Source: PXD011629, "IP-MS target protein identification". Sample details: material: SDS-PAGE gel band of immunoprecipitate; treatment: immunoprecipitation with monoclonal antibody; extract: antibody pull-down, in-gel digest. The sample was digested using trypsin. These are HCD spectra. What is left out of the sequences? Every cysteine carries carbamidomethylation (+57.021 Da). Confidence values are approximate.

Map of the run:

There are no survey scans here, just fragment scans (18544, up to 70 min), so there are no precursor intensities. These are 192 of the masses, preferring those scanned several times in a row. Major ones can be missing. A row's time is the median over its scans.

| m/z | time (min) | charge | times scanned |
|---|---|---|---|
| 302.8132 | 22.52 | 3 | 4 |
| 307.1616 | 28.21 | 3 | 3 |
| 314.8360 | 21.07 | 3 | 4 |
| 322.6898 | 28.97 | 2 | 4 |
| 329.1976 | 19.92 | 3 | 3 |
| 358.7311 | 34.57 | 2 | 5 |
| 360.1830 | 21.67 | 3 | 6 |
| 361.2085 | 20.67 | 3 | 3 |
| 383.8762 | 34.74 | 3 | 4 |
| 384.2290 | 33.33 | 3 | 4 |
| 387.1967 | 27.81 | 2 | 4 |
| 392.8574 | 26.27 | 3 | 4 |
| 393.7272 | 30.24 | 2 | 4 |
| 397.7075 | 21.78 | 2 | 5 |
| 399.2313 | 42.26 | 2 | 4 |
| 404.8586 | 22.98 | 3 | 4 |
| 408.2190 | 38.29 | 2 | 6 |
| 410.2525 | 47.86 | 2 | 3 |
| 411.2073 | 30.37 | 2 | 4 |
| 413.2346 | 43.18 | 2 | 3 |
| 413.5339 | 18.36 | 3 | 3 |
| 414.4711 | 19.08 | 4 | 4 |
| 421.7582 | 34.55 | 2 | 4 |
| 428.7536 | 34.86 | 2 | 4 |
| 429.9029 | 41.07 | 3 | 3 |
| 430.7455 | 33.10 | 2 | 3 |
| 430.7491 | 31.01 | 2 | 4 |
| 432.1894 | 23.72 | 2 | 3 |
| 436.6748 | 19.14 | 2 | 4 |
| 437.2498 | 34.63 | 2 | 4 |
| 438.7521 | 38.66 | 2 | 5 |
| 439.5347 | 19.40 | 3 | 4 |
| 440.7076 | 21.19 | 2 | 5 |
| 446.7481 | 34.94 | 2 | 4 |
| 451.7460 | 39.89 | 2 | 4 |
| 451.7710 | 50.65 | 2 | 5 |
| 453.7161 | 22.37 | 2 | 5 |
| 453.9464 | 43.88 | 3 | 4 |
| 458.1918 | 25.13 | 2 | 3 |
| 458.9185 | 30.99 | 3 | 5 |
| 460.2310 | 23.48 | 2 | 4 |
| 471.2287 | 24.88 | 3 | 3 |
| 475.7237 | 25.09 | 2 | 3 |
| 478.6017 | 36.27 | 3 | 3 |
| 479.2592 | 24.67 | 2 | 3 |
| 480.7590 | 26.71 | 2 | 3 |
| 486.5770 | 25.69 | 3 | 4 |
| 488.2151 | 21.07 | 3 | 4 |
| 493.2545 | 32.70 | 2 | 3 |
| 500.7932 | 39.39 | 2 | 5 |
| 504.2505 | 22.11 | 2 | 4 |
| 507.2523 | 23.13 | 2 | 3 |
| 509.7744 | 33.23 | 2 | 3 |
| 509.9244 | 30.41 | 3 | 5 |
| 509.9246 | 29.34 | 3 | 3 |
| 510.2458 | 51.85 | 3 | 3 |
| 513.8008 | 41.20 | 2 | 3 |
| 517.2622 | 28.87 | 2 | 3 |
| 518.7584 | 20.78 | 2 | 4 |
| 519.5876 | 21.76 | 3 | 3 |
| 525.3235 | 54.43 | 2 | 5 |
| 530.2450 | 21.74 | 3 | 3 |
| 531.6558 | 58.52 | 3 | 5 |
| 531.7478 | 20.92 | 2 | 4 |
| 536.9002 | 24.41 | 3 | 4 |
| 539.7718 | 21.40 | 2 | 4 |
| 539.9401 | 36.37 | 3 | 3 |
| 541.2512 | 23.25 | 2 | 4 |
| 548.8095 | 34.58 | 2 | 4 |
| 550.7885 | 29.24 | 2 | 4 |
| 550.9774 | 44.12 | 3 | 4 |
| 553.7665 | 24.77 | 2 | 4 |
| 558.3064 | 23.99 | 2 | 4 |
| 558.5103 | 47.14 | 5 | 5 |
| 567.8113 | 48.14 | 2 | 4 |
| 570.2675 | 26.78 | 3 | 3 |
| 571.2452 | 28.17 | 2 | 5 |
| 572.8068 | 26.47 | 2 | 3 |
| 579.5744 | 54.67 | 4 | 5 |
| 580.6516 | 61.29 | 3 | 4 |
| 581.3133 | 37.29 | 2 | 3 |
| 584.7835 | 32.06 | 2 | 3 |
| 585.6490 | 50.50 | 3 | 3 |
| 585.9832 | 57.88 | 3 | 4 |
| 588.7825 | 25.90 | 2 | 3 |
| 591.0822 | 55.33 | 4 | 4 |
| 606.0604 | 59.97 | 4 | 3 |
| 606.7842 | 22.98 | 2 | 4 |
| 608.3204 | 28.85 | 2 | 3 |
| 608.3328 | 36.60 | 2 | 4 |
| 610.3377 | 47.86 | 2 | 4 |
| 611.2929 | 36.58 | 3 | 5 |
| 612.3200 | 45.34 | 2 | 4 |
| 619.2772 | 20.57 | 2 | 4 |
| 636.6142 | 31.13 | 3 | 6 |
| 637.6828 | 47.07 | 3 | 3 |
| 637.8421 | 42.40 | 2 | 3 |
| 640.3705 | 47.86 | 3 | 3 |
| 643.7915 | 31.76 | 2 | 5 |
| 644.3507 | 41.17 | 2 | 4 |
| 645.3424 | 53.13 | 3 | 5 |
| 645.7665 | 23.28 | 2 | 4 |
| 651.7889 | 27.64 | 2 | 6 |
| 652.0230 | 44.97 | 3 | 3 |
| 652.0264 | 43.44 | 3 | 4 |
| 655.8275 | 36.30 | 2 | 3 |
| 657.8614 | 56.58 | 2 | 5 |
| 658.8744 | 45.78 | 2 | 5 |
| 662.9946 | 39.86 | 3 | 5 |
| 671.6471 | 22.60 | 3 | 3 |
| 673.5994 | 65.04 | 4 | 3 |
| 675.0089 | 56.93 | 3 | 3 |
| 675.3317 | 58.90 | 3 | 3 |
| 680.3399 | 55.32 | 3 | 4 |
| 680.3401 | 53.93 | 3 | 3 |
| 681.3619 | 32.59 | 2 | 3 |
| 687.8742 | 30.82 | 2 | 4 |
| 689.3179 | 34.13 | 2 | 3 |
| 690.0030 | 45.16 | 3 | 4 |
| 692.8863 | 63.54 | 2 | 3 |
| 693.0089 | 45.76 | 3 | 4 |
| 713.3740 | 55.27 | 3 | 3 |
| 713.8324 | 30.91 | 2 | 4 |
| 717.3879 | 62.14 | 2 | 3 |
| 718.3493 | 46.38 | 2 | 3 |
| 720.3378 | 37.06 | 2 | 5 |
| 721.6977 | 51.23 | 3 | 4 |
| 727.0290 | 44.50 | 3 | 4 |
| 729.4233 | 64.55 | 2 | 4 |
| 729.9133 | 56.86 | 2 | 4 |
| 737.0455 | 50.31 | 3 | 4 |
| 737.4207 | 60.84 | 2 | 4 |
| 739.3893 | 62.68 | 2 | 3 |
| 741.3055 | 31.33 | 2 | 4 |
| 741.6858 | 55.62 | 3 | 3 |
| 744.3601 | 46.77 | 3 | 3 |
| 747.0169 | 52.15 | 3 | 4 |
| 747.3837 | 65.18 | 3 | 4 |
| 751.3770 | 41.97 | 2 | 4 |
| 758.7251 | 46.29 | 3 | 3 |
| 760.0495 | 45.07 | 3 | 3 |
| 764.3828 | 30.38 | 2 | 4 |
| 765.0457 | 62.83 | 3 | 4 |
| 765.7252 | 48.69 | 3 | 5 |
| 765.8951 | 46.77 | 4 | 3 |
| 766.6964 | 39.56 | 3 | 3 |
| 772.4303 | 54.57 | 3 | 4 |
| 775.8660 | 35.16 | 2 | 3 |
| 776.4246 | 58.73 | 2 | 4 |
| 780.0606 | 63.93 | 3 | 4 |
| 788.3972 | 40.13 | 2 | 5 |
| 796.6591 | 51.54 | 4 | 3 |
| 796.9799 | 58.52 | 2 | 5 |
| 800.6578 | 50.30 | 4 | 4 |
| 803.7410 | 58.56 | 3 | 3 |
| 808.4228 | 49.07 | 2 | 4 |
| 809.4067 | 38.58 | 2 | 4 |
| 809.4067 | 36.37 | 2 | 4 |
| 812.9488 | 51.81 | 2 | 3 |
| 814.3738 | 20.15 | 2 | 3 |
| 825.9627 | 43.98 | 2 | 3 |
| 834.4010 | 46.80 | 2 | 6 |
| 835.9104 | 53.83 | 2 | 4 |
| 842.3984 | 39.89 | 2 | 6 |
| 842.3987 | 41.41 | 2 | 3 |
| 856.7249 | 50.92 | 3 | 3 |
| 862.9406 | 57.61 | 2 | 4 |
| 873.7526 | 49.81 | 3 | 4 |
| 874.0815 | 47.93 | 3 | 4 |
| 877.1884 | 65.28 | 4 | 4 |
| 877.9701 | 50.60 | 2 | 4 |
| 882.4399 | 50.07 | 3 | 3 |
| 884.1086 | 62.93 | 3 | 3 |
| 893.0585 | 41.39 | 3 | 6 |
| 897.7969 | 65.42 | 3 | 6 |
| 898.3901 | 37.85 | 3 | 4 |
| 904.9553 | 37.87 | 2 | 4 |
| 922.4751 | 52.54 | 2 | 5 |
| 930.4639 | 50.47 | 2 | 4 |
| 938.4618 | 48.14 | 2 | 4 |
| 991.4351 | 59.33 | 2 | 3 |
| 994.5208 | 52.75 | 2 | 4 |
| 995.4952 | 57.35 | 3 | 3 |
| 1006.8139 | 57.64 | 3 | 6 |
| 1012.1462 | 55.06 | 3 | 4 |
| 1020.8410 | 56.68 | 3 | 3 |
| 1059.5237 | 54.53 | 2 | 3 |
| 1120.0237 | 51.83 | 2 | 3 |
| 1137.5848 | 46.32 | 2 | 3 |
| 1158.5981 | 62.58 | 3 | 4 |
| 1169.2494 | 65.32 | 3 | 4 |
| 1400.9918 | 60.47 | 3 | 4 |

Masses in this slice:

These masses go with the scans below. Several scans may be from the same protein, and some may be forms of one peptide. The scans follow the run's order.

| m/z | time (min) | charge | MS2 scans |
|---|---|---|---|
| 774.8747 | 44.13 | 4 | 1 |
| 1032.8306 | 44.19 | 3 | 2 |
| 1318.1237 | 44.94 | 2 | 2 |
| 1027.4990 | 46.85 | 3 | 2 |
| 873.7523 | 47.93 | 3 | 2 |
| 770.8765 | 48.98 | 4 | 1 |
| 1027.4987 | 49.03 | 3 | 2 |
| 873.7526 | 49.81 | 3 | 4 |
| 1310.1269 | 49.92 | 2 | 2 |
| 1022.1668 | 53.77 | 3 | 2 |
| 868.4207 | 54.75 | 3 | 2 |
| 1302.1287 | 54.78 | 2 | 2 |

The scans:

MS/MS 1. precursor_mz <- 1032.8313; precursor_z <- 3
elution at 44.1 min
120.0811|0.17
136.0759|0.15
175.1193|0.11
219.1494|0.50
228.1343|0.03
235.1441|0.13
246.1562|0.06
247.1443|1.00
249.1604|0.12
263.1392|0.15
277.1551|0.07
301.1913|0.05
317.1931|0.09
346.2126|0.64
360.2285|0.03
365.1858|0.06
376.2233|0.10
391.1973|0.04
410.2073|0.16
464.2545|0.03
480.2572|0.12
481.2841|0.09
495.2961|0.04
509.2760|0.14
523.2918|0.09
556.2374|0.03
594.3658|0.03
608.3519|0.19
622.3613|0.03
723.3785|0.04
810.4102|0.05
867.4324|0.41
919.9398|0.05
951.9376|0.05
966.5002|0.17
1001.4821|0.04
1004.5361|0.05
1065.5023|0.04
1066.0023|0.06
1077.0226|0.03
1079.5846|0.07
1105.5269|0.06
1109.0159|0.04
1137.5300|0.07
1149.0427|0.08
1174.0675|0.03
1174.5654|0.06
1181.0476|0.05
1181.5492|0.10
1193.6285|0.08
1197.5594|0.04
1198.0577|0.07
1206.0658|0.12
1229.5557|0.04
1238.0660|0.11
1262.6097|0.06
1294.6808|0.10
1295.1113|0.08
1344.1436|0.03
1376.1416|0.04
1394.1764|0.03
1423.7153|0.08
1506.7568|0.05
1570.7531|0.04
Explained peaks: 175.1193 [y1]; 246.1562 [y2]; 317.1931 [y3]; 480.2572 [y4]; 608.3519 [y5]; 723.3785 [y6]; 810.4102 [y7]; 867.4324 [y8]; 966.5002 [y9]; 1079.5846 [y10]; 1193.6285 [y11]; 1294.6808 [y12]; 1423.7153 [y13]; 1570.7531 [y14]; 951.9376 [y17^2+]; 1065.5023 [y20^2+]; 1109.0159 [y21^2+]; 1137.5300 [y22^2+]; 1181.0476 [y23^2+]; 1238.0660 [y24^2+]; 1376.1416 [y26^2+]; 247.1443 [b2]; 346.2126 [b3]; 509.2760 [b4]; 622.3613 [b5]; 1506.7568 [y14-CH4SO]; 919.9398 [y17-CH4SO^2+]; 1077.0226 [y21-CH4SO^2+]; 1105.5269 [y22-CH4SO^2+]; 1149.0427 [y23-CH4SO^2+]; 1206.0658 [y24-CH4SO^2+]; 1229.5557 [y24-NH3^2+]; 1344.1436 [y26-CH4SO^2+]; 219.1494 [a2]; 481.2841 [a4]; 594.3658 [a5]; 228.1343 [int. IN]; 235.1441 [int. VY-CO]; 249.1604 [int. YI-CO]; 263.1392 [int. VY]; 277.1551 [int. YI]; 376.2233 [int. VYI]; 391.1973 [int. YIN]; 410.2073 [int. FVY]; 523.2918 [int. FVYI]; 120.0811 [imm F]; 136.0759 [imm Y]; 1066.0023 [y20^2+ M+1]; 1181.5492 [y23^2+ M+1]
Peptide: VFVYINSGSGAVM(ox)NAM(ox)ETNLVGSDKYAAR (secure, 99%)
Protein: Integrin alpha-4 (ITGA4, P13612, Homo sapiens)

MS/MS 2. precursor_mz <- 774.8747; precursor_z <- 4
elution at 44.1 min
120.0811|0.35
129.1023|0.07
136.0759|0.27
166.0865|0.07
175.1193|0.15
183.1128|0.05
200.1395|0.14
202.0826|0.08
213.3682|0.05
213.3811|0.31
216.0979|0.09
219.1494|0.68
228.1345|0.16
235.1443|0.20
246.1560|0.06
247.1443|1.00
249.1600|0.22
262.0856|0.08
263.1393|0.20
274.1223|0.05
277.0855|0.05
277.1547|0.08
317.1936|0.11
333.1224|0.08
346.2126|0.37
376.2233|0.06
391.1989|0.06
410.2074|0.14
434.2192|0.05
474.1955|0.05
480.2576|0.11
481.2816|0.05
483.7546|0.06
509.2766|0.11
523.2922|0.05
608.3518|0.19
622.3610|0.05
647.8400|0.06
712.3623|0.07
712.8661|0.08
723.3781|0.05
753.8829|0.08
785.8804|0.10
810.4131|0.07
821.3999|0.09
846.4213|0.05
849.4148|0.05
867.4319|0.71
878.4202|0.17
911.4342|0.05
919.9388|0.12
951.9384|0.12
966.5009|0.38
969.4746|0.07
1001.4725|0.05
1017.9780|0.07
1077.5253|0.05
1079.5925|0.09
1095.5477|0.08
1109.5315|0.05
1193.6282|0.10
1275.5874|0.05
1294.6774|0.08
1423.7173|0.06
Same neutral mass as scan 1, in a different charge state and at about the same time. Recurring here: that scan's y7, y8, y9, y10, y11, y12, y13 and y17^2+.
Explained peaks: 175.1193 [y1]; 246.1560 [y2]; 317.1936 [y3]; 480.2576 [y4]; 608.3518 [y5]; 723.3781 [y6]; 810.4131 [y7]; 867.4319 [y8]; 434.2192 [y8^2+]; 966.5009 [y9]; 483.7546 [y9^2+]; 1079.5925 [y10]; 1193.6282 [y11]; 1294.6774 [y12]; 647.8400 [y12^2+]; 1423.7173 [y13]; 712.3623 [y13^2+]; 785.8804 [y14^2+]; 821.3999 [y15^2+]; 878.4202 [y16^2+]; 951.9384 [y17^2+]; 1001.4725 [y18^2+]; 247.1443 [b2]; 346.2126 [b3]; 509.2766 [b4]; 622.3610 [b5]; 1095.5477 [b11]; 849.4148 [y8-H2O]; 753.8829 [y14-CH4SO^2+]; 846.4213 [y16-CH4SO^2+]; 919.9388 [y17-CH4SO^2+]; 969.4746 [y18-CH4SO^2+]; 219.1494 [a2]; 481.2816 [a4]; 200.1395 [int. IN-CO]; 202.0826 [int. NS]; 216.0979 [int. TN]; 228.1345 [int. IN]; 235.1443 [int. VY-CO]; 249.1600 [int. YI-CO]; 262.0856 [int. M(ox)N]; 263.1393 [int. VY]; 277.0855 [int. M(ox)E]; 277.1547 [int. YI]; 333.1224 [int. M(ox)NA]; 376.2233 [int. VYI]; 391.1989 [int. YIN]; 410.2074 [int. FVY]; 523.2922 [int. FVYI]; 120.0811 [imm F]; 136.0759 [imm Y]; 712.8661 [y13^2+ M+1]
Peptide: VFVYINSGSGAVM(ox)NAM(ox)ETNLVGSDKYAAR (secure, 99%)
Protein: Integrin alpha-4 (ITGA4, P13612, Homo sapiens)

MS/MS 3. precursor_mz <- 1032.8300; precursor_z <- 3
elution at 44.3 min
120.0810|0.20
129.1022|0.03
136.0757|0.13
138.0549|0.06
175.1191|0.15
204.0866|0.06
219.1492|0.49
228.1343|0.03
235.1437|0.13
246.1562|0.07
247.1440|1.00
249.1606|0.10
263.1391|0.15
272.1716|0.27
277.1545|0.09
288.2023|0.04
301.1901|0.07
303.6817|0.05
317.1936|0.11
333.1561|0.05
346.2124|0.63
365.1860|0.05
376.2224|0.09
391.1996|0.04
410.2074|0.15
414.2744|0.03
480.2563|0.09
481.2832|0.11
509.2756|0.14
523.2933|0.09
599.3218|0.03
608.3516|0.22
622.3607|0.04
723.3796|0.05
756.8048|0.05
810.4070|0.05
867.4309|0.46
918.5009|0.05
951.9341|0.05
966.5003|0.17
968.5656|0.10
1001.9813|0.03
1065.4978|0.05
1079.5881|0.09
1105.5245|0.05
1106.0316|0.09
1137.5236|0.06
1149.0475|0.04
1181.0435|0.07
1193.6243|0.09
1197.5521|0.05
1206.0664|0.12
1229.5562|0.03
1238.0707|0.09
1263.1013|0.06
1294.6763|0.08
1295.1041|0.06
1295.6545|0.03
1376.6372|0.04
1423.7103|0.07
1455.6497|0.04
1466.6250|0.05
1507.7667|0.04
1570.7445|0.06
The same neutral mass as scan 2, at another charge and at about the same time. Shared peaks include scan 2's y7, y8, y9, y10, y11, y12, y13 and y17^2+.
Explained peaks: 175.1191 [y1]; 246.1562 [y2]; 317.1936 [y3]; 480.2563 [y4]; 608.3516 [y5]; 723.3796 [y6]; 810.4070 [y7]; 867.4309 [y8]; 966.5003 [y9]; 1079.5881 [y10]; 1193.6243 [y11]; 1294.6763 [y12]; 1423.7103 [y13]; 1570.7445 [y14]; 951.9341 [y17^2+]; 1065.4978 [y20^2+]; 1137.5236 [y22^2+]; 1181.0435 [y23^2+]; 1238.0707 [y24^2+]; 247.1440 [b2]; 346.2124 [b3]; 509.2756 [b4]; 622.3607 [b5]; 1105.5245 [y22-CH4SO^2+]; 1149.0475 [y23-CH4SO^2+]; 1206.0664 [y24-CH4SO^2+]; 1229.5562 [y24-NH3^2+]; 219.1492 [a2]; 481.2832 [a4]; 228.1343 [int. IN]; 235.1437 [int. VY-CO]; 249.1606 [int. YI-CO]; 263.1391 [int. VY]; 277.1545 [int. YI]; 376.2224 [int. VYI]; 391.1996 [int. YIN]; 410.2074 [int. FVY]; 523.2933 [int. FVYI]; 120.0810 [imm F]; 136.0757 [imm Y]; 1106.0316 [y22-CH4SO^2+ M+1]
Peptide: VFVYINSGSGAVM(ox)NAM(ox)ETNLVGSDKYAAR (secure, 99%)
Protein: Integrin alpha-4 (ITGA4, P13612, Homo sapiens)

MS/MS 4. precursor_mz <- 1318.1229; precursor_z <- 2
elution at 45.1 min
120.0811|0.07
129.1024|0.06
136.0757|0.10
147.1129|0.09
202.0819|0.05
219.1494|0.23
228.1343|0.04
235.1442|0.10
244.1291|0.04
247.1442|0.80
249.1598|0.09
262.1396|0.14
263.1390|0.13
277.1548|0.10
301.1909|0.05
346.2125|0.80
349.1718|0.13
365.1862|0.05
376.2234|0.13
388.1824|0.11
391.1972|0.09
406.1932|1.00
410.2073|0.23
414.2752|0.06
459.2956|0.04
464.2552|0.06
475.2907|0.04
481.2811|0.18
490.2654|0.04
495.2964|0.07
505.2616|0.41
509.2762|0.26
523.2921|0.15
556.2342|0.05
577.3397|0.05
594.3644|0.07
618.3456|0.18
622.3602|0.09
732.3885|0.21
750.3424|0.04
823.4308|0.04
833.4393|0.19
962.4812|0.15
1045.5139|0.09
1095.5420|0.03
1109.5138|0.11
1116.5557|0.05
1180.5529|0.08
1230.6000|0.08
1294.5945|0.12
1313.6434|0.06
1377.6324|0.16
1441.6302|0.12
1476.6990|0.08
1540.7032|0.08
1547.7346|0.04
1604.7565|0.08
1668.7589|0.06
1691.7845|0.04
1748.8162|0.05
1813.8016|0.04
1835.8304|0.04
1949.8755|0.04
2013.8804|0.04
Compared with scan 3, the neutral mass is about 461.24 Da lighter. Recurring here: that scan's b2, b3, b4 and b5. Moved by the same mass: that scan's y5 to 147.1129 (y1 here), y6 to 262.1396 (y2 here), y7 to 349.1718 (y3 here), y8 to 406.1932 (y4 here), y9 to 505.2616 (y5 here).
Explained peaks: 147.1129 [y1]; 262.1396 [y2]; 349.1718 [y3]; 406.1932 [y4]; 505.2616 [y5]; 618.3456 [y6]; 732.3885 [y7]; 833.4393 [y8]; 962.4812 [y9]; 1109.5138 [y10]; 1180.5529 [y11]; 1294.5945 [y12]; 1441.6302 [y13]; 1540.7032 [y14]; 1668.7589 [y16]; 2013.8804 [y20]; 247.1442 [b2]; 346.2125 [b3]; 509.2762 [b4]; 622.3602 [b5]; 823.4308 [b7]; 1095.5420 [b11]; 129.1024 [y1-H2O]; 244.1291 [y2-H2O]; 388.1824 [y4-H2O]; 1045.5139 [y10-CH4SO]; 1116.5557 [y11-CH4SO]; 1230.6000 [y12-CH4SO]; 1377.6324 [y13-CH4SO]; 1476.6990 [y14-CH4SO]; 1547.7346 [y15-CH4SO]; 1604.7565 [y16-CH4SO]; 1691.7845 [y17-CH4SO]; 1748.8162 [y18-CH4SO]; 1949.8755 [y20-CH4SO]; 219.1494 [a2]; 481.2811 [a4]; 594.3644 [a5]; 202.0819 [int. NS]; 228.1343 [int. IN]; 235.1442 [int. VY-CO]; 249.1598 [int. YI-CO]; 263.1390 [int. VY]; 277.1548 [int. YI]; 376.2234 [int. VYI]; 391.1972 [int. YIN]; 410.2073 [int. FVY]; 490.2654 [int. VYIN]; 523.2921 [int. FVYI]; 120.0811 [imm F]; 136.0757 [imm Y]
Peptide: VFVYINSGSGAVM(ox)NAM(ox)ETNLVGSDK (secure, 99%)
Protein: Integrin alpha-4 (ITGA4, P13612, Homo sapiens)

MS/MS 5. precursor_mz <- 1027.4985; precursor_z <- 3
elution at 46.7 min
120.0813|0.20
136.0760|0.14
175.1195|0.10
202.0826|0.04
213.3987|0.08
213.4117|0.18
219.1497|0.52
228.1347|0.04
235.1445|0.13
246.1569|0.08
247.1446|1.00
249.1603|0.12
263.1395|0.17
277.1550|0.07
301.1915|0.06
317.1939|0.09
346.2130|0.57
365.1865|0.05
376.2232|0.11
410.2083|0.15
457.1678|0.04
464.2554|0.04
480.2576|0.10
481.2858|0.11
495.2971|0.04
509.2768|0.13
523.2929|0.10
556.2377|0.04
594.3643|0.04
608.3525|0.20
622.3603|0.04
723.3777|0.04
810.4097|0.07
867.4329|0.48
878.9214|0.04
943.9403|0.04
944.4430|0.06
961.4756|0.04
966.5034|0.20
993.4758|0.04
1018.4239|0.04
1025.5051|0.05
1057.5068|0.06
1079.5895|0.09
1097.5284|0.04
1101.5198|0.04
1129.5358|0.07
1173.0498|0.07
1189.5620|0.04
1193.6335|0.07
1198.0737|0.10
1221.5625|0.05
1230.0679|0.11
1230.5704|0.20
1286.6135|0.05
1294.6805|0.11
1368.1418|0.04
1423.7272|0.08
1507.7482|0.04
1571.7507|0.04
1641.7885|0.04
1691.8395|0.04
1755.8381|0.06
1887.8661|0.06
Relative to scan 3, the neutral mass is about 15.99 Da lighter. The peaks in common include scan 3's y6, y7, y8, y9, y10, y11, y12 and y13. Shifted by that mass, divided by the ion's charge: that scan's y17^2+ to 943.9403, y20^2+ to 1057.5068, y22^2+ to 1129.5358, y23^2+ to 1173.0498, y24^2+ to 1230.0679.
Explained peaks: 175.1195 [y1]; 246.1569 [y2]; 317.1939 [y3]; 480.2576 [y4]; 608.3525 [y5]; 723.3777 [y6]; 810.4097 [y7]; 867.4329 [y8]; 966.5034 [y9]; 1079.5895 [y10]; 1193.6335 [y11]; 1294.6805 [y12]; 1423.7272 [y13]; 1641.7885 [y15]; 1755.8381 [y16]; 943.9403 [y17^2+]; 993.4758 [y18^2+]; 1057.5068 [y20^2+]; 1129.5358 [y22^2+]; 1173.0498 [y23^2+]; 1230.0679 [y24^2+]; 1286.6135 [y25^2+]; 1368.1418 [y26^2+]; 247.1446 [b2]; 346.2130 [b3]; 509.2768 [b4]; 622.3603 [b5]; 1887.8661 [b18]; 1691.8395 [y16-CH4SO]; 961.4756 [y18-CH4SO^2+]; 1025.5051 [y20-CH4SO^2+]; 1097.5284 [y22-CH4SO^2+]; 1198.0737 [y24-CH4SO^2+]; 1221.5625 [y24-NH3^2+]; 219.1497 [a2]; 481.2858 [a4]; 594.3643 [a5]; 202.0826 [int. NS]; 228.1347 [int. IN]; 235.1445 [int. VY-CO]; 249.1603 [int. YI-CO]; 263.1395 [int. VY]; 277.1550 [int. YI]; 376.2232 [int. VYI]; 410.2083 [int. FVY]; 523.2929 [int. FVYI]; 120.0813 [imm F]; 136.0760 [imm Y]; 944.4430 [y17^2+ M+1]; 1230.5704 [y24^2+ M+1]
Peptide: VFVYINSGSGAVMNAM(ox)ETNLVGSDKYAAR (secure, 98%)
Protein: Integrin alpha-4 (ITGA4, P13612, Homo sapiens)

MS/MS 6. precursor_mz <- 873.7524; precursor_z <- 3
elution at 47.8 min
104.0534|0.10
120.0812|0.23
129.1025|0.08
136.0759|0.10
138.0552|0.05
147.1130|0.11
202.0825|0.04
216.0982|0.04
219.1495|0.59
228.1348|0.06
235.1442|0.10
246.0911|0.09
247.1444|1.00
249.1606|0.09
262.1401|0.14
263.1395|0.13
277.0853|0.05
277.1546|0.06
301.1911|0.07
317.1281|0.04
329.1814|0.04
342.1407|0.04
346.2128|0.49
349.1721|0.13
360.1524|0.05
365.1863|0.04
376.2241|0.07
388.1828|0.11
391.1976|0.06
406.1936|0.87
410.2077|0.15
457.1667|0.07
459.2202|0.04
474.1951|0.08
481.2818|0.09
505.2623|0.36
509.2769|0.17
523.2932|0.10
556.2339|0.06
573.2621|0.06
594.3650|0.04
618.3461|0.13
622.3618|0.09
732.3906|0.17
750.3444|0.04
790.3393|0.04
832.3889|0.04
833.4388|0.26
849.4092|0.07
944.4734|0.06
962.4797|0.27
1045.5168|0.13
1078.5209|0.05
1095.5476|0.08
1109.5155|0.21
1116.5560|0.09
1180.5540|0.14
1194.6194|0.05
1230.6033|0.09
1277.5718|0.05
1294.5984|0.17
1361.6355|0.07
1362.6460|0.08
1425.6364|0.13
Relative to scan 4, this peptide measures about 16.00 Da lighter. Recurring here: that scan's y5, y6, y7, y8, y9, y10, y11 and y12. Shifted by that mass: scan 4's y13 to 1425.6364.
Explained peaks: 147.1130 [y1]; 262.1401 [y2]; 349.1721 [y3]; 406.1936 [y4]; 505.2623 [y5]; 618.3461 [y6]; 732.3906 [y7]; 833.4388 [y8]; 962.4797 [y9]; 1109.5155 [y10]; 1180.5540 [y11]; 1294.5984 [y12]; 1425.6364 [y13]; 247.1444 [b2]; 346.2128 [b3]; 509.2769 [b4]; 622.3618 [b5]; 1095.5476 [b11]; 1194.6194 [b12]; 129.1025 [y1-H2O]; 388.1828 [y4-H2O]; 944.4734 [y9-H2O]; 1045.5168 [y10-CH4SO]; 1116.5560 [y11-CH4SO]; 1230.6033 [y12-CH4SO]; 1277.5718 [y12-NH3]; 1361.6355 [y13-CH4SO]; 1078.5209 [b11-NH3]; 219.1495 [a2]; 481.2818 [a4]; 594.3650 [a5]; 202.0825 [int. NS]; 216.0982 [int. TN]; 228.1348 [int. IN]; 235.1442 [int. VY-CO]; 246.0911 [int. MN]; 249.1606 [int. YI-CO]; 263.1395 [int. VY]; 277.0853 [int. M(ox)E]; 277.1546 [int. YI]; 317.1281 [int. MNA]; 329.1814 [int. TNL]; 376.2241 [int. VYI]; 391.1976 [int. YIN]; 410.2077 [int. FVY]; 523.2932 [int. FVYI]; 104.0534 [imm M]; 120.0812 [imm F]; 136.0759 [imm Y]; 1362.6460 [y13-CH4SO M+1]
Peptide: VFVYINSGSGAVMNAM(ox)ETNLVGSDK (secure, 99%)
Protein: Integrin alpha-4 (ITGA4, P13612, Homo sapiens)

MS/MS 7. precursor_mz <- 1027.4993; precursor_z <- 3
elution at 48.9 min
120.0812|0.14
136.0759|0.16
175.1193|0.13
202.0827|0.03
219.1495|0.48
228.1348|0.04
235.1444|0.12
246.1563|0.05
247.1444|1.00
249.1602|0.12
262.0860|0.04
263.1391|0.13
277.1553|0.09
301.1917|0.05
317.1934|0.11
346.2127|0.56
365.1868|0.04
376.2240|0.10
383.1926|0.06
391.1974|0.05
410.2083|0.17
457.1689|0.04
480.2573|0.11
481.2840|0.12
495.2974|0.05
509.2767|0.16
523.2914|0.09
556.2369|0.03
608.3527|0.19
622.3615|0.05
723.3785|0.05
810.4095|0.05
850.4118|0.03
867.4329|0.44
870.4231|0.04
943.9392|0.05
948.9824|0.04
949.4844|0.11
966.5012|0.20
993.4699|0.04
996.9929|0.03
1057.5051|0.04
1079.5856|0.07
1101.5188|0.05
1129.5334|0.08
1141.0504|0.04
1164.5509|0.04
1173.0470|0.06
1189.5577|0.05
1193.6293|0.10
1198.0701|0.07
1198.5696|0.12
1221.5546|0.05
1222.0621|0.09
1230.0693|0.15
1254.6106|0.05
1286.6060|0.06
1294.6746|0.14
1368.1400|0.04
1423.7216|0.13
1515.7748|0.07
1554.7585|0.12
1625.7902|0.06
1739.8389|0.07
Same precursor as scan 5, but 2 min later. A modification may sit on another residue here, which would move the fragments between the two sites. Shared peaks include scan 5's y17^2+, y18^2+, y20^2+, y22^2+, y23^2+, y24^2+, y25^2+ and y26^2+.
Explained peaks: 175.1193 [y1]; 246.1563 [y2]; 317.1934 [y3]; 480.2573 [y4]; 608.3527 [y5]; 723.3785 [y6]; 810.4095 [y7]; 867.4329 [y8]; 966.5012 [y9]; 1079.5856 [y10]; 1193.6293 [y11]; 1294.6746 [y12]; 1423.7216 [y13]; 1554.7585 [y14]; 1625.7902 [y15]; 1739.8389 [y16]; 870.4231 [y16^2+]; 943.9392 [y17^2+]; 993.4699 [y18^2+]; 1057.5051 [y20^2+]; 1129.5334 [y22^2+]; 1173.0470 [y23^2+]; 1230.0693 [y24^2+]; 1286.6060 [y25^2+]; 1368.1400 [y26^2+]; 247.1444 [b2]; 346.2127 [b3]; 509.2767 [b4]; 622.3615 [b5]; 850.4118 [y8-NH3]; 1141.0504 [y23-CH4SO^2+]; 1198.0701 [y24-CH4SO^2+]; 1221.5546 [y24-NH3^2+]; 1254.6106 [y25-CH4SO^2+]; 949.4844 [b9-H2O]; 219.1495 [a2]; 481.2840 [a4]; 202.0827 [int. NS]; 228.1348 [int. IN]; 235.1444 [int. VY-CO]; 249.1602 [int. YI-CO]; 262.0860 [int. M(ox)N]; 263.1391 [int. VY]; 277.1553 [int. YI]; 376.2240 [int. VYI]; 391.1974 [int. YIN]; 410.2083 [int. FVY]; 523.2914 [int. FVYI]; 120.0812 [imm F]; 136.0759 [imm Y]; 1198.5696 [y24-CH4SO^2+ M+1]; 1222.0621 [y24-NH3^2+ M+1]
Peptide: VFVYINSGSGAVM(ox)NAMETNLVGSDKYAAR (secure, 99%)
Protein: Integrin alpha-4 (ITGA4, P13612, Homo sapiens)

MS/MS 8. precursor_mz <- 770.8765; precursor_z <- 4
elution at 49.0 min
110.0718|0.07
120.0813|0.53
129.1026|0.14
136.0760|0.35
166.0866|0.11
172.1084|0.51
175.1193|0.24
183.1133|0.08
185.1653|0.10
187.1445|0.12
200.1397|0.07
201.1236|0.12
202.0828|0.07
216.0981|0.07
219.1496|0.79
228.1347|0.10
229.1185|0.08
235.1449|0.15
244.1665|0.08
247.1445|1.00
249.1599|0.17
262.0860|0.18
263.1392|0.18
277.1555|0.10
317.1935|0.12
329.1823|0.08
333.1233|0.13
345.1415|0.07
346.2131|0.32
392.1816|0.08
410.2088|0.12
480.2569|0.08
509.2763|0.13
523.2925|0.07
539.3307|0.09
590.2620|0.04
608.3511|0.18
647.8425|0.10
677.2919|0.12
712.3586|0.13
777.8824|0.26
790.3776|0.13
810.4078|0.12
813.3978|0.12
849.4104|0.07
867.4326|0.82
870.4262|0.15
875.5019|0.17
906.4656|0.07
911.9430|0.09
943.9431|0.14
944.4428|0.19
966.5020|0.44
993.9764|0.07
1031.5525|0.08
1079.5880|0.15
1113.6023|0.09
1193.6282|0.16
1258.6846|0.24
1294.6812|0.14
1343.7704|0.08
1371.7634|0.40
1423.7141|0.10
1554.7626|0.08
The same neutral mass as scan 7, at another charge and at about the same time. Recurring here: that scan's y9, y10, y11, y12, y13, y14, y16^2+ and y17^2+.
Explained peaks: 175.1193 [y1]; 317.1935 [y3]; 480.2569 [y4]; 608.3511 [y5]; 810.4078 [y7]; 867.4326 [y8]; 966.5020 [y9]; 1079.5880 [y10]; 1193.6282 [y11]; 1294.6812 [y12]; 647.8425 [y12^2+]; 1423.7141 [y13]; 712.3586 [y13^2+]; 1554.7626 [y14]; 777.8824 [y14^2+]; 813.3978 [y15^2+]; 870.4262 [y16^2+]; 943.9431 [y17^2+]; 247.1445 [b2]; 346.2131 [b3]; 509.2763 [b4]; 911.9430 [y17-CH4SO^2+]; 219.1496 [a2]; 200.1397 [int. IN-CO]; 202.0828 [int. NS]; 216.0981 [int. TN]; 228.1347 [int. IN]; 235.1449 [int. VY-CO]; 249.1599 [int. YI-CO]; 262.0860 [int. M(ox)N]; 263.1392 [int. VY]; 277.1555 [int. YI]; 329.1823 [int. TNL]; 333.1233 [int. M(ox)NA]; 345.1415 [int. ETN]; 410.2088 [int. FVY]; 523.2925 [int. FVYI]; 120.0813 [imm F]; 136.0760 [imm Y]; 944.4428 [y17^2+ M+1]
Peptide: VFVYINSGSGAVM(ox)NAMETNLVGSDKYAAR (secure, 99%)
Protein: Integrin alpha-4 (ITGA4, P13612, Homo sapiens)

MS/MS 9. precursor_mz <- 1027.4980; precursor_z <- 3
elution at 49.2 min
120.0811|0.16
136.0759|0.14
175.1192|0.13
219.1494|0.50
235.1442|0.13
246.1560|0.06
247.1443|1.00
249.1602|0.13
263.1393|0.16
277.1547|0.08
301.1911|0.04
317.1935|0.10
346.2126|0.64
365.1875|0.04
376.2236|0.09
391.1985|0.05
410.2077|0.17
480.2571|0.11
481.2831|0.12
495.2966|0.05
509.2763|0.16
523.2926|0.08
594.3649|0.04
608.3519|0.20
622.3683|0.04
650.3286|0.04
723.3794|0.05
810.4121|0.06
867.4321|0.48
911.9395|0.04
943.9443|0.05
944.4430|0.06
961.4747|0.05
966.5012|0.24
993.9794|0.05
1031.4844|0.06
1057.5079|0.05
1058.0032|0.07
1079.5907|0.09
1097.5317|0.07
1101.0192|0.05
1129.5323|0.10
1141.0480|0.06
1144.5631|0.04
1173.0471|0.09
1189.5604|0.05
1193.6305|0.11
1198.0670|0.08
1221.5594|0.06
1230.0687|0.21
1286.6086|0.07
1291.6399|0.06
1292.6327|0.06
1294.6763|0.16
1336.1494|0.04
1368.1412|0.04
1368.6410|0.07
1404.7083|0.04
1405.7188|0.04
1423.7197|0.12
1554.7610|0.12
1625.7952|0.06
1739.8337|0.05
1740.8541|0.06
Same precursor as scan 5, but 2 min later. A modification may sit on another residue here, which would move the fragments between the two sites. The peaks in common include that scan's y13, y17^2+, y20^2+, y22^2+, y23^2+, y24^2+, y25^2+ and y26^2+.
Explained peaks: 175.1192 [y1]; 246.1560 [y2]; 317.1935 [y3]; 480.2571 [y4]; 608.3519 [y5]; 723.3794 [y6]; 810.4121 [y7]; 867.4321 [y8]; 966.5012 [y9]; 1079.5907 [y10]; 1193.6305 [y11]; 1294.6763 [y12]; 1423.7197 [y13]; 1554.7610 [y14]; 1625.7952 [y15]; 1739.8337 [y16]; 943.9443 [y17^2+]; 1057.5079 [y20^2+]; 1101.0192 [y21^2+]; 1129.5323 [y22^2+]; 1173.0471 [y23^2+]; 1230.0687 [y24^2+]; 1286.6086 [y25^2+]; 1368.1412 [y26^2+]; 247.1443 [b2]; 346.2126 [b3]; 509.2763 [b4]; 1405.7188 [y13-H2O]; 911.9395 [y17-CH4SO^2+]; 1097.5317 [y22-CH4SO^2+]; 1141.0480 [y23-CH4SO^2+]; 1198.0670 [y24-CH4SO^2+]; 1221.5594 [y24-NH3^2+]; 1336.1494 [y26-CH4SO^2+]; 219.1494 [a2]; 481.2831 [a4]; 235.1442 [int. VY-CO]; 249.1602 [int. YI-CO]; 263.1393 [int. VY]; 277.1547 [int. YI]; 376.2236 [int. VYI]; 391.1985 [int. YIN]; 410.2077 [int. FVY]; 523.2926 [int. FVYI]; 120.0811 [imm F]; 136.0759 [imm Y]; 944.4430 [y17^2+ M+1]; 1058.0032 [y20^2+ M+1]; 1368.6410 [y26^2+ M+1]
Peptide: VFVYINSGSGAVM(ox)NAMETNLVGSDKYAAR (secure, 99%)
Protein: Integrin alpha-4 (ITGA4, P13612, Homo sapiens)

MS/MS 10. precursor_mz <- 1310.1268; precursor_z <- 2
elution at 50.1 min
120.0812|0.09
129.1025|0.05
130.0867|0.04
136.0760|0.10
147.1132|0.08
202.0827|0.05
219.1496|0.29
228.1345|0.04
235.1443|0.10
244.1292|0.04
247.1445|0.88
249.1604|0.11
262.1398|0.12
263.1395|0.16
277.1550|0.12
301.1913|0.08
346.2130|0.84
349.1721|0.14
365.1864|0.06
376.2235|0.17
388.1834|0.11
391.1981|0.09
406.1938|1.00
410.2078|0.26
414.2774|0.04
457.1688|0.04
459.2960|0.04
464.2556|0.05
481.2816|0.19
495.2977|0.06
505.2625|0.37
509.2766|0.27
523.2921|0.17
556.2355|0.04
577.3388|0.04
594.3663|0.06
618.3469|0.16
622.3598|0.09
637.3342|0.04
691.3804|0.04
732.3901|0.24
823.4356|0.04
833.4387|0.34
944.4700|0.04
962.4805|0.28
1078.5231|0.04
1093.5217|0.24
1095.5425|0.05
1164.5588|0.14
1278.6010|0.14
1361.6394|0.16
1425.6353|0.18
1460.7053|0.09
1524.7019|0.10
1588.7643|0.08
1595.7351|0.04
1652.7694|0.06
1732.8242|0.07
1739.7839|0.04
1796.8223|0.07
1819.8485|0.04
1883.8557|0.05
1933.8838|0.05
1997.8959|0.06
The same neutral mass as scan 6, in a different charge state, but 2 min later. A modification may sit on another residue here, which would move the fragments between the two sites. The peaks in common include scan 6's y3, y4, y5, y6, y7, y8, y9 and y13.
Explained peaks: 147.1132 [y1]; 262.1398 [y2]; 349.1721 [y3]; 406.1938 [y4]; 505.2625 [y5]; 618.3469 [y6]; 732.3901 [y7]; 833.4387 [y8]; 962.4805 [y9]; 1093.5217 [y10]; 1164.5588 [y11]; 1278.6010 [y12]; 1425.6353 [y13]; 1524.7019 [y14]; 1595.7351 [y15]; 1652.7694 [y16]; 1739.7839 [y17]; 1796.8223 [y18]; 1883.8557 [y19]; 1997.8959 [y20]; 247.1445 [b2]; 346.2130 [b3]; 509.2766 [b4]; 622.3598 [b5]; 823.4356 [b7]; 1095.5425 [b11]; 129.1025 [y1-H2O]; 130.0867 [y1-NH3]; 244.1292 [y2-H2O]; 388.1834 [y4-H2O]; 944.4700 [y9-H2O]; 1361.6394 [y13-CH4SO]; 1460.7053 [y14-CH4SO]; 1588.7643 [y16-CH4SO]; 1732.8242 [y18-CH4SO]; 1819.8485 [y19-CH4SO]; 1933.8838 [y20-CH4SO]; 1078.5231 [b11-NH3]; 219.1496 [a2]; 481.2816 [a4]; 594.3663 [a5]; 202.0827 [int. NS]; 228.1345 [int. IN]; 235.1443 [int. VY-CO]; 249.1604 [int. YI-CO]; 263.1395 [int. VY]; 277.1550 [int. YI]; 376.2235 [int. VYI]; 391.1981 [int. YIN]; 410.2078 [int. FVY]; 523.2921 [int. FVYI]; 120.0812 [imm F]; 136.0760 [imm Y]
Peptide: VFVYINSGSGAVM(ox)NAMETNLVGSDK (secure, 99%)
Protein: Integrin alpha-4 (ITGA4, P13612, Homo sapiens)

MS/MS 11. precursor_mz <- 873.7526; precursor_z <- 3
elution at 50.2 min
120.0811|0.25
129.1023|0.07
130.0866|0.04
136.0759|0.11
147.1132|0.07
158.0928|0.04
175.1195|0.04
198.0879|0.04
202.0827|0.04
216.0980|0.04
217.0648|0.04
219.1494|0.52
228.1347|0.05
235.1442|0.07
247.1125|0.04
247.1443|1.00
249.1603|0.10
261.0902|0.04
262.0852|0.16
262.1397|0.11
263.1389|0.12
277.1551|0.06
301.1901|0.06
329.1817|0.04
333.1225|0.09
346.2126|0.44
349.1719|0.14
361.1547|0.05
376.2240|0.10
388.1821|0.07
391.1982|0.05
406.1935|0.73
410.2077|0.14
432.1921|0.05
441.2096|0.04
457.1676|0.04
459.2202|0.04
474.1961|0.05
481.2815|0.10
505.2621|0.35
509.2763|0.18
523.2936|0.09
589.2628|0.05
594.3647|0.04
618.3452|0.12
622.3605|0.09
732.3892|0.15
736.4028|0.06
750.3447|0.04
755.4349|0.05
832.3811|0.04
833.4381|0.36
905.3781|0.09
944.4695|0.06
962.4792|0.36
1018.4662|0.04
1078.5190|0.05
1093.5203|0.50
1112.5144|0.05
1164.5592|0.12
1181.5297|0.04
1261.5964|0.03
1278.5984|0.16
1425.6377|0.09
Same precursor as scan 6, but 2 min later. A modification may sit on another residue here, which would move the fragments between the two sites. Recurring here: that scan's y3, y4, y5, y6, y7, y8, y9 and y13.
Explained peaks: 147.1132 [y1]; 262.1397 [y2]; 349.1719 [y3]; 406.1935 [y4]; 505.2621 [y5]; 618.3452 [y6]; 732.3892 [y7]; 833.4381 [y8]; 962.4792 [y9]; 1093.5203 [y10]; 1164.5592 [y11]; 1278.5984 [y12]; 1425.6377 [y13]; 247.1443 [b2]; 346.2126 [b3]; 509.2763 [b4]; 622.3605 [b5]; 736.4028 [b6]; 129.1023 [y1-H2O]; 130.0866 [y1-NH3]; 388.1821 [y4-H2O]; 944.4695 [y9-H2O]; 1078.5190 [b11-NH3]; 219.1494 [a2]; 481.2815 [a4]; 594.3647 [a5]; 198.0879 [int. TN-H2O]; 202.0827 [int. NS]; 216.0980 [int. TN]; 228.1347 [int. IN]; 235.1442 [int. VY-CO]; 247.1125 [int. VM(ox)]; 249.1603 [int. YI-CO]; 261.0902 [int. ME]; 262.0852 [int. M(ox)N]; 263.1389 [int. VY]; 277.1551 [int. YI]; 329.1817 [int. TNL]; 333.1225 [int. M(ox)NA]; 361.1547 [int. VM(ox)N]; 376.2240 [int. VYI]; 391.1982 [int. YIN]; 410.2077 [int. FVY]; 432.1921 [int. AVM(ox)N]; 523.2936 [int. FVYI]; 120.0811 [imm F]; 136.0759 [imm Y]
Peptide: VFVYINSGSGAVM(ox)NAMETNLVGSDK (secure, 99%)
Protein: Integrin alpha-4 (ITGA4, P13612, Homo sapiens)

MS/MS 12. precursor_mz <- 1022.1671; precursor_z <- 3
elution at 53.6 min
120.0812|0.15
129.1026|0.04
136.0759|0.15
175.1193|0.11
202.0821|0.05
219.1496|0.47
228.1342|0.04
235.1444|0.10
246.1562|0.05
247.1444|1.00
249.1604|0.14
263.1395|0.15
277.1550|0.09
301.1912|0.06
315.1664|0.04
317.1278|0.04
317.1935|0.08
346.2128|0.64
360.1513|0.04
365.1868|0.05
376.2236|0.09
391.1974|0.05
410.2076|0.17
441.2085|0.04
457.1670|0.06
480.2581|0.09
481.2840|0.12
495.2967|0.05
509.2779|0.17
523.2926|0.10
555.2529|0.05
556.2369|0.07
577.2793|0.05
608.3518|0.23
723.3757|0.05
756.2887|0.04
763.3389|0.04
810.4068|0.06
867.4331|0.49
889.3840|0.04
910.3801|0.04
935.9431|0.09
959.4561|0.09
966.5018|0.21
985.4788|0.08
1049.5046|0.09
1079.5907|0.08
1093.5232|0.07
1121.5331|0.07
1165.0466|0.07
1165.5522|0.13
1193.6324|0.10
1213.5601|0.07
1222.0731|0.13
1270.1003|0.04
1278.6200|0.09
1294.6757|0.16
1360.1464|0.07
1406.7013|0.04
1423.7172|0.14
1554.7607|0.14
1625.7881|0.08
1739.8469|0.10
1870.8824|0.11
Compared with scan 9, this peptide measures about 15.99 Da lighter. The peaks in common include scan 9's y9, y10, y11, y12, y13, y14, y15 and y16. Moved by the same mass, divided by the ion's charge: that scan's y17^2+ to 935.9431, y20^2+ to 1049.5046, y22^2+ to 1121.5331, y23^2+ to 1165.0466, y24^2+ to 1222.0731.
Explained peaks: 175.1193 [y1]; 246.1562 [y2]; 317.1935 [y3]; 480.2581 [y4]; 608.3518 [y5]; 723.3757 [y6]; 810.4068 [y7]; 867.4331 [y8]; 966.5018 [y9]; 1079.5907 [y10]; 1193.6324 [y11]; 1294.6757 [y12]; 1423.7172 [y13]; 1554.7607 [y14]; 1625.7881 [y15]; 1739.8469 [y16]; 1870.8824 [y17]; 935.9431 [y17^2+]; 985.4788 [y18^2+]; 1049.5046 [y20^2+]; 1121.5331 [y22^2+]; 1165.0466 [y23^2+]; 1222.0731 [y24^2+]; 1278.6200 [y25^2+]; 1360.1464 [y26^2+]; 247.1444 [b2]; 346.2128 [b3]; 509.2779 [b4]; 1406.7013 [y13-NH3]; 1213.5601 [y24-NH3^2+]; 1270.1003 [y25-NH3^2+]; 219.1496 [a2]; 481.2840 [a4]; 202.0821 [int. NS]; 228.1342 [int. IN]; 235.1444 [int. VY-CO]; 249.1604 [int. YI-CO]; 263.1395 [int. VY]; 277.1550 [int. YI]; 315.1664 [int. INS]; 317.1278 [int. MNA]; 376.2236 [int. VYI]; 391.1974 [int. YIN]; 410.2076 [int. FVY]; 523.2926 [int. FVYI]; 120.0812 [imm F]; 136.0759 [imm Y]; 1165.5522 [y23^2+ M+1]
Peptide: VFVYINSGSGAVMNAMETNLVGSDKYAAR (secure, 99%)
Protein: Integrin alpha-4 (ITGA4, P13612, Homo sapiens)

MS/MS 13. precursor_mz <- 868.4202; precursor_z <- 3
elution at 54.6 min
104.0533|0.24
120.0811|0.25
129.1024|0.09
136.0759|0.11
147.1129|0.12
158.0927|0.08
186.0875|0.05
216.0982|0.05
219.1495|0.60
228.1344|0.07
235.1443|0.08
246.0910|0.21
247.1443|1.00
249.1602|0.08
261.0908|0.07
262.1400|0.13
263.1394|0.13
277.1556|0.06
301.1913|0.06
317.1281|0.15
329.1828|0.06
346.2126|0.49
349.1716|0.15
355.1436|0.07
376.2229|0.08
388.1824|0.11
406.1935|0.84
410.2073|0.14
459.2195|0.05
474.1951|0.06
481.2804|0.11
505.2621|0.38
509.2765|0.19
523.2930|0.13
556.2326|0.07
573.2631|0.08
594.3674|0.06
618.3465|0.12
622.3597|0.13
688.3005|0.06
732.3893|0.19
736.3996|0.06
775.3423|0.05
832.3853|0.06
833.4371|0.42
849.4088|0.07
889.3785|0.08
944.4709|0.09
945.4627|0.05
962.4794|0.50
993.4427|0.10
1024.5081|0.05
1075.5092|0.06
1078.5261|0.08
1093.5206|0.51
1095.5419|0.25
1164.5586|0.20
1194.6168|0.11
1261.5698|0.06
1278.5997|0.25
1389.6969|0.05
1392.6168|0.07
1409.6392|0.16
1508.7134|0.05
Relative to scan 6, the neutral mass is about 16.00 Da lighter. Shared peaks include scan 6's y2, y3, y4, y5, y6, y7, y8 and y9. Moved by the same mass: that scan's y10 to 1093.5206, y11 to 1164.5586, y12 to 1278.5997, y13 to 1409.6392.
Explained peaks: 147.1129 [y1]; 262.1400 [y2]; 349.1716 [y3]; 406.1935 [y4]; 505.2621 [y5]; 618.3465 [y6]; 732.3893 [y7]; 833.4371 [y8]; 962.4794 [y9]; 1093.5206 [y10]; 1164.5586 [y11]; 1278.5997 [y12]; 1409.6392 [y13]; 1508.7134 [y14]; 247.1443 [b2]; 346.2126 [b3]; 509.2765 [b4]; 622.3597 [b5]; 736.3996 [b6]; 1024.5081 [b10]; 1095.5419 [b11]; 1194.6168 [b12]; 129.1024 [y1-H2O]; 388.1824 [y4-H2O]; 944.4709 [y9-H2O]; 1075.5092 [y10-H2O]; 1261.5698 [y12-NH3]; 1392.6168 [y13-NH3]; 1078.5261 [b11-NH3]; 219.1495 [a2]; 481.2804 [a4]; 594.3674 [a5]; 158.0927 [int. NA-CO]; 186.0875 [int. NA]; 216.0982 [int. TN]; 228.1344 [int. IN]; 235.1443 [int. VY-CO]; 246.0910 [int. MN]; 249.1602 [int. YI-CO]; 261.0908 [int. ME]; 263.1394 [int. VY]; 277.1556 [int. YI]; 317.1281 [int. MNA]; 329.1828 [int. TNL]; 376.2229 [int. VYI]; 410.2073 [int. FVY]; 523.2930 [int. FVYI]; 104.0533 [imm M]; 120.0811 [imm F]; 136.0759 [imm Y]
Peptide: VFVYINSGSGAVMNAMETNLVGSDK (secure, 99%)
Protein: Integrin alpha-4 (ITGA4, P13612, Homo sapiens)

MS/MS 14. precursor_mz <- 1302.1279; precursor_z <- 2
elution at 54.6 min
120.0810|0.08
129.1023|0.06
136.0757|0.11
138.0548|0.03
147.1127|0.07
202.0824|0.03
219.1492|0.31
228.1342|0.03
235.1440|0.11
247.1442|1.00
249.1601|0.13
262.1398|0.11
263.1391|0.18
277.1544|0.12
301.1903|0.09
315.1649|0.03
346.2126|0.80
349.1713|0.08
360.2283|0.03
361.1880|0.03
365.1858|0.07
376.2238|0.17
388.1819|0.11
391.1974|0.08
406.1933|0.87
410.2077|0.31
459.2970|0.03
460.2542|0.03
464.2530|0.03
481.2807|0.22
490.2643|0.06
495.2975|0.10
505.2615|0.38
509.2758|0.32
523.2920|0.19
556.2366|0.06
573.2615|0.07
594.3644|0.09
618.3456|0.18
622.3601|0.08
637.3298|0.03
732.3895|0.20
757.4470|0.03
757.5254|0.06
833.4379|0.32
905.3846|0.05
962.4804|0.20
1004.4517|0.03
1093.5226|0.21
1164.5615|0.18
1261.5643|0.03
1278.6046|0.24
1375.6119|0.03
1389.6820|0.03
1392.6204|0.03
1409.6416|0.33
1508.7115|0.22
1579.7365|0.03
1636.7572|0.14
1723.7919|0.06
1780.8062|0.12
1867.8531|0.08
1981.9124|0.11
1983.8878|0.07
Same neutral mass as scan 13, in a different charge state and at about the same time. Recurring here: scan 13's y7, y8, y9, y10, y11, y12, y13 and y14.
Explained peaks: 147.1127 [y1]; 262.1398 [y2]; 349.1713 [y3]; 406.1933 [y4]; 505.2615 [y5]; 618.3456 [y6]; 732.3895 [y7]; 833.4379 [y8]; 962.4804 [y9]; 1093.5226 [y10]; 1164.5615 [y11]; 1278.6046 [y12]; 1409.6416 [y13]; 1508.7115 [y14]; 1579.7365 [y15]; 1636.7572 [y16]; 1723.7919 [y17]; 1780.8062 [y18]; 1867.8531 [y19]; 1981.9124 [y20]; 247.1442 [b2]; 346.2126 [b3]; 509.2758 [b4]; 622.3601 [b5]; 129.1023 [y1-H2O]; 388.1819 [y4-H2O]; 1261.5643 [y12-NH3]; 1392.6204 [y13-NH3]; 219.1492 [a2]; 481.2807 [a4]; 594.3644 [a5]; 202.0824 [int. NS]; 228.1342 [int. IN]; 235.1440 [int. VY-CO]; 249.1601 [int. YI-CO]; 263.1391 [int. VY]; 277.1544 [int. YI]; 315.1649 [int. INS]; 376.2238 [int. VYI]; 391.1974 [int. YIN]; 410.2077 [int. FVY]; 490.2643 [int. VYIN]; 523.2920 [int. FVYI]; 120.0810 [imm F]; 136.0757 [imm Y]
Peptide: VFVYINSGSGAVMNAMETNLVGSDK (secure, 99%)
Protein: Integrin alpha-4 (ITGA4, P13612, Homo sapiens)

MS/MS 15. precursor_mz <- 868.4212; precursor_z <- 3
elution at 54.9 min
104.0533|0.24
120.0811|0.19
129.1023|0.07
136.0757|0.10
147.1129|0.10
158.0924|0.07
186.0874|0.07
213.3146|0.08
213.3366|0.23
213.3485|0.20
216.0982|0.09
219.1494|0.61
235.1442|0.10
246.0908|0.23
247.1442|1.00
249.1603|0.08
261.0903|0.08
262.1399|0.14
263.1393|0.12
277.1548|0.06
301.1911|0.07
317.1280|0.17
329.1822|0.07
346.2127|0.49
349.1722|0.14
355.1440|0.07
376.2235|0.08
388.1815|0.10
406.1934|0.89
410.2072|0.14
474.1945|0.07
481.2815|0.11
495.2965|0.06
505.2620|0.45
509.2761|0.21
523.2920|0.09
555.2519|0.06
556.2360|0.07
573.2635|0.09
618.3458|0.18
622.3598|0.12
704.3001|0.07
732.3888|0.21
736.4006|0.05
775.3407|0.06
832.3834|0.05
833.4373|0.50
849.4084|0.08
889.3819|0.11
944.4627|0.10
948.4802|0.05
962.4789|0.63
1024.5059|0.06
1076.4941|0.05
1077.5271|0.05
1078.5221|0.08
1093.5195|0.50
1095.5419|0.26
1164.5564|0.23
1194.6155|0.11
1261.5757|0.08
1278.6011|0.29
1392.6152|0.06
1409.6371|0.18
Same neutral mass as scan 14, at another charge and at about the same time. Recurring here: scan 14's y6, y7, y8, y9, y10, y11, y12 and y13.
Explained peaks: 147.1129 [y1]; 262.1399 [y2]; 349.1722 [y3]; 406.1934 [y4]; 505.2620 [y5]; 618.3458 [y6]; 732.3888 [y7]; 833.4373 [y8]; 962.4789 [y9]; 1093.5195 [y10]; 1164.5564 [y11]; 1278.6011 [y12]; 1409.6371 [y13]; 247.1442 [b2]; 346.2127 [b3]; 509.2761 [b4]; 622.3598 [b5]; 736.4006 [b6]; 1024.5059 [b10]; 1095.5419 [b11]; 1194.6155 [b12]; 129.1023 [y1-H2O]; 388.1815 [y4-H2O]; 944.4627 [y9-H2O]; 1076.4941 [y10-NH3]; 1261.5757 [y12-NH3]; 1392.6152 [y13-NH3]; 1077.5271 [b11-H2O]; 1078.5221 [b11-NH3]; 219.1494 [a2]; 481.2815 [a4]; 158.0924 [int. NA-CO]; 186.0874 [int. NA]; 216.0982 [int. TN]; 235.1442 [int. VY-CO]; 246.0908 [int. MN]; 249.1603 [int. YI-CO]; 261.0903 [int. ME]; 263.1393 [int. VY]; 277.1548 [int. YI]; 317.1280 [int. MNA]; 329.1822 [int. TNL]; 376.2235 [int. VYI]; 410.2072 [int. FVY]; 523.2920 [int. FVYI]; 104.0533 [imm M]; 120.0811 [imm F]; 136.0757 [imm Y]
Peptide: VFVYINSGSGAVMNAMETNLVGSDK (secure, 99%)
Protein: Integrin alpha-4 (ITGA4, P13612, Homo sapiens)

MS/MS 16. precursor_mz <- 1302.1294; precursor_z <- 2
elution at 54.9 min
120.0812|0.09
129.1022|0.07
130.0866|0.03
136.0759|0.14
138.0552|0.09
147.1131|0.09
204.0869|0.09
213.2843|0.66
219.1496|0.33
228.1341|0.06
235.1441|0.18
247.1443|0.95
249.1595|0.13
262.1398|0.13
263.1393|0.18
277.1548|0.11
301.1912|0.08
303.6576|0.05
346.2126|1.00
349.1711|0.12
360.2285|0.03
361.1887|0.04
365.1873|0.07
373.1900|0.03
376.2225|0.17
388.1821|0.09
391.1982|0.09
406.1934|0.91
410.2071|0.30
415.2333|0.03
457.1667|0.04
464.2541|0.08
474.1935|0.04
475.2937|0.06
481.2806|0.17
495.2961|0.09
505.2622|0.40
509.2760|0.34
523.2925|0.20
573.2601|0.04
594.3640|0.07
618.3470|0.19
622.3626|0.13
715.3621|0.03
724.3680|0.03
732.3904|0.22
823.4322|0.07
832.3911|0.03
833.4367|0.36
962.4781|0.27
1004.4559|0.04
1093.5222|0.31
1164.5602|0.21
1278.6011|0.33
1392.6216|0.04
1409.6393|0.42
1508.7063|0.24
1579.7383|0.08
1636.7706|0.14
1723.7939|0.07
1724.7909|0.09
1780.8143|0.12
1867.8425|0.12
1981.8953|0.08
The same neutral mass as scan 15, at another charge and at about the same time. Recurring here: that scan's y6, y7, y8, y9, y10, y11, y12 and y13.
Explained peaks: 147.1131 [y1]; 262.1398 [y2]; 349.1711 [y3]; 406.1934 [y4]; 505.2622 [y5]; 618.3470 [y6]; 732.3904 [y7]; 833.4367 [y8]; 962.4781 [y9]; 1093.5222 [y10]; 1164.5602 [y11]; 1278.6011 [y12]; 1409.6393 [y13]; 1508.7063 [y14]; 1579.7383 [y15]; 1636.7706 [y16]; 1723.7939 [y17]; 1780.8143 [y18]; 1867.8425 [y19]; 1981.8953 [y20]; 247.1443 [b2]; 346.2126 [b3]; 509.2760 [b4]; 622.3626 [b5]; 823.4322 [b7]; 129.1022 [y1-H2O]; 130.0866 [y1-NH3]; 388.1821 [y4-H2O]; 715.3621 [y7-NH3]; 1392.6216 [y13-NH3]; 219.1496 [a2]; 481.2806 [a4]; 594.3640 [a5]; 228.1341 [int. IN]; 235.1441 [int. VY-CO]; 249.1595 [int. YI-CO]; 263.1393 [int. VY]; 277.1548 [int. YI]; 376.2225 [int. VYI]; 391.1982 [int. YIN]; 410.2071 [int. FVY]; 523.2925 [int. FVYI]; 120.0812 [imm F]; 136.0759 [imm Y]; 1724.7909 [y17 M+1]
Peptide: VFVYINSGSGAVMNAMETNLVGSDK (secure, 99%)
Protein: Integrin alpha-4 (ITGA4, P13612, Homo sapiens)

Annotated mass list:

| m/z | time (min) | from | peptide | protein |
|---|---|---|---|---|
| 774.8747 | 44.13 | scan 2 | VFVYINSGSGAVM(ox)NAM(ox)ETNLVGSDKYAAR | ITGA4 |
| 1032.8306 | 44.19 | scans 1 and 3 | VFVYINSGSGAVM(ox)NAM(ox)ETNLVGSDKYAAR | ITGA4 |
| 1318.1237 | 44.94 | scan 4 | VFVYINSGSGAVM(ox)NAM(ox)ETNLVGSDK | ITGA4 |
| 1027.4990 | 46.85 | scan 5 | VFVYINSGSGAVMNAM(ox)ETNLVGSDKYAAR | ITGA4 |
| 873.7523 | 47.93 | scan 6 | VFVYINSGSGAVMNAM(ox)ETNLVGSDK | ITGA4 |
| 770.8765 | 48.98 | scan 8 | VFVYINSGSGAVM(ox)NAMETNLVGSDKYAAR | ITGA4 |
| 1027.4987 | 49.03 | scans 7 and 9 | VFVYINSGSGAVM(ox)NAMETNLVGSDKYAAR | ITGA4 |
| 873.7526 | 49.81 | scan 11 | VFVYINSGSGAVM(ox)NAMETNLVGSDK | ITGA4 |
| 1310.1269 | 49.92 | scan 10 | VFVYINSGSGAVM(ox)NAMETNLVGSDK | ITGA4 |
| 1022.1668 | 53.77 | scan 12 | VFVYINSGSGAVMNAMETNLVGSDKYAAR | ITGA4 |
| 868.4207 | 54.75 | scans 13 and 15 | VFVYINSGSGAVMNAMETNLVGSDK | ITGA4 |
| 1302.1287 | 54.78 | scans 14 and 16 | VFVYINSGSGAVMNAMETNLVGSDK | ITGA4 |

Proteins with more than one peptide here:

- Scans 1, 2, 3, 4, 5, 6, 7, 8, 9, 10, 11, 12, 13, 14, 15 and 16: 2 peptides of Integrin alpha-4 (ITGA4, P13612, Homo sapiens). These scans cover residues 339-367 of its 1032 residues.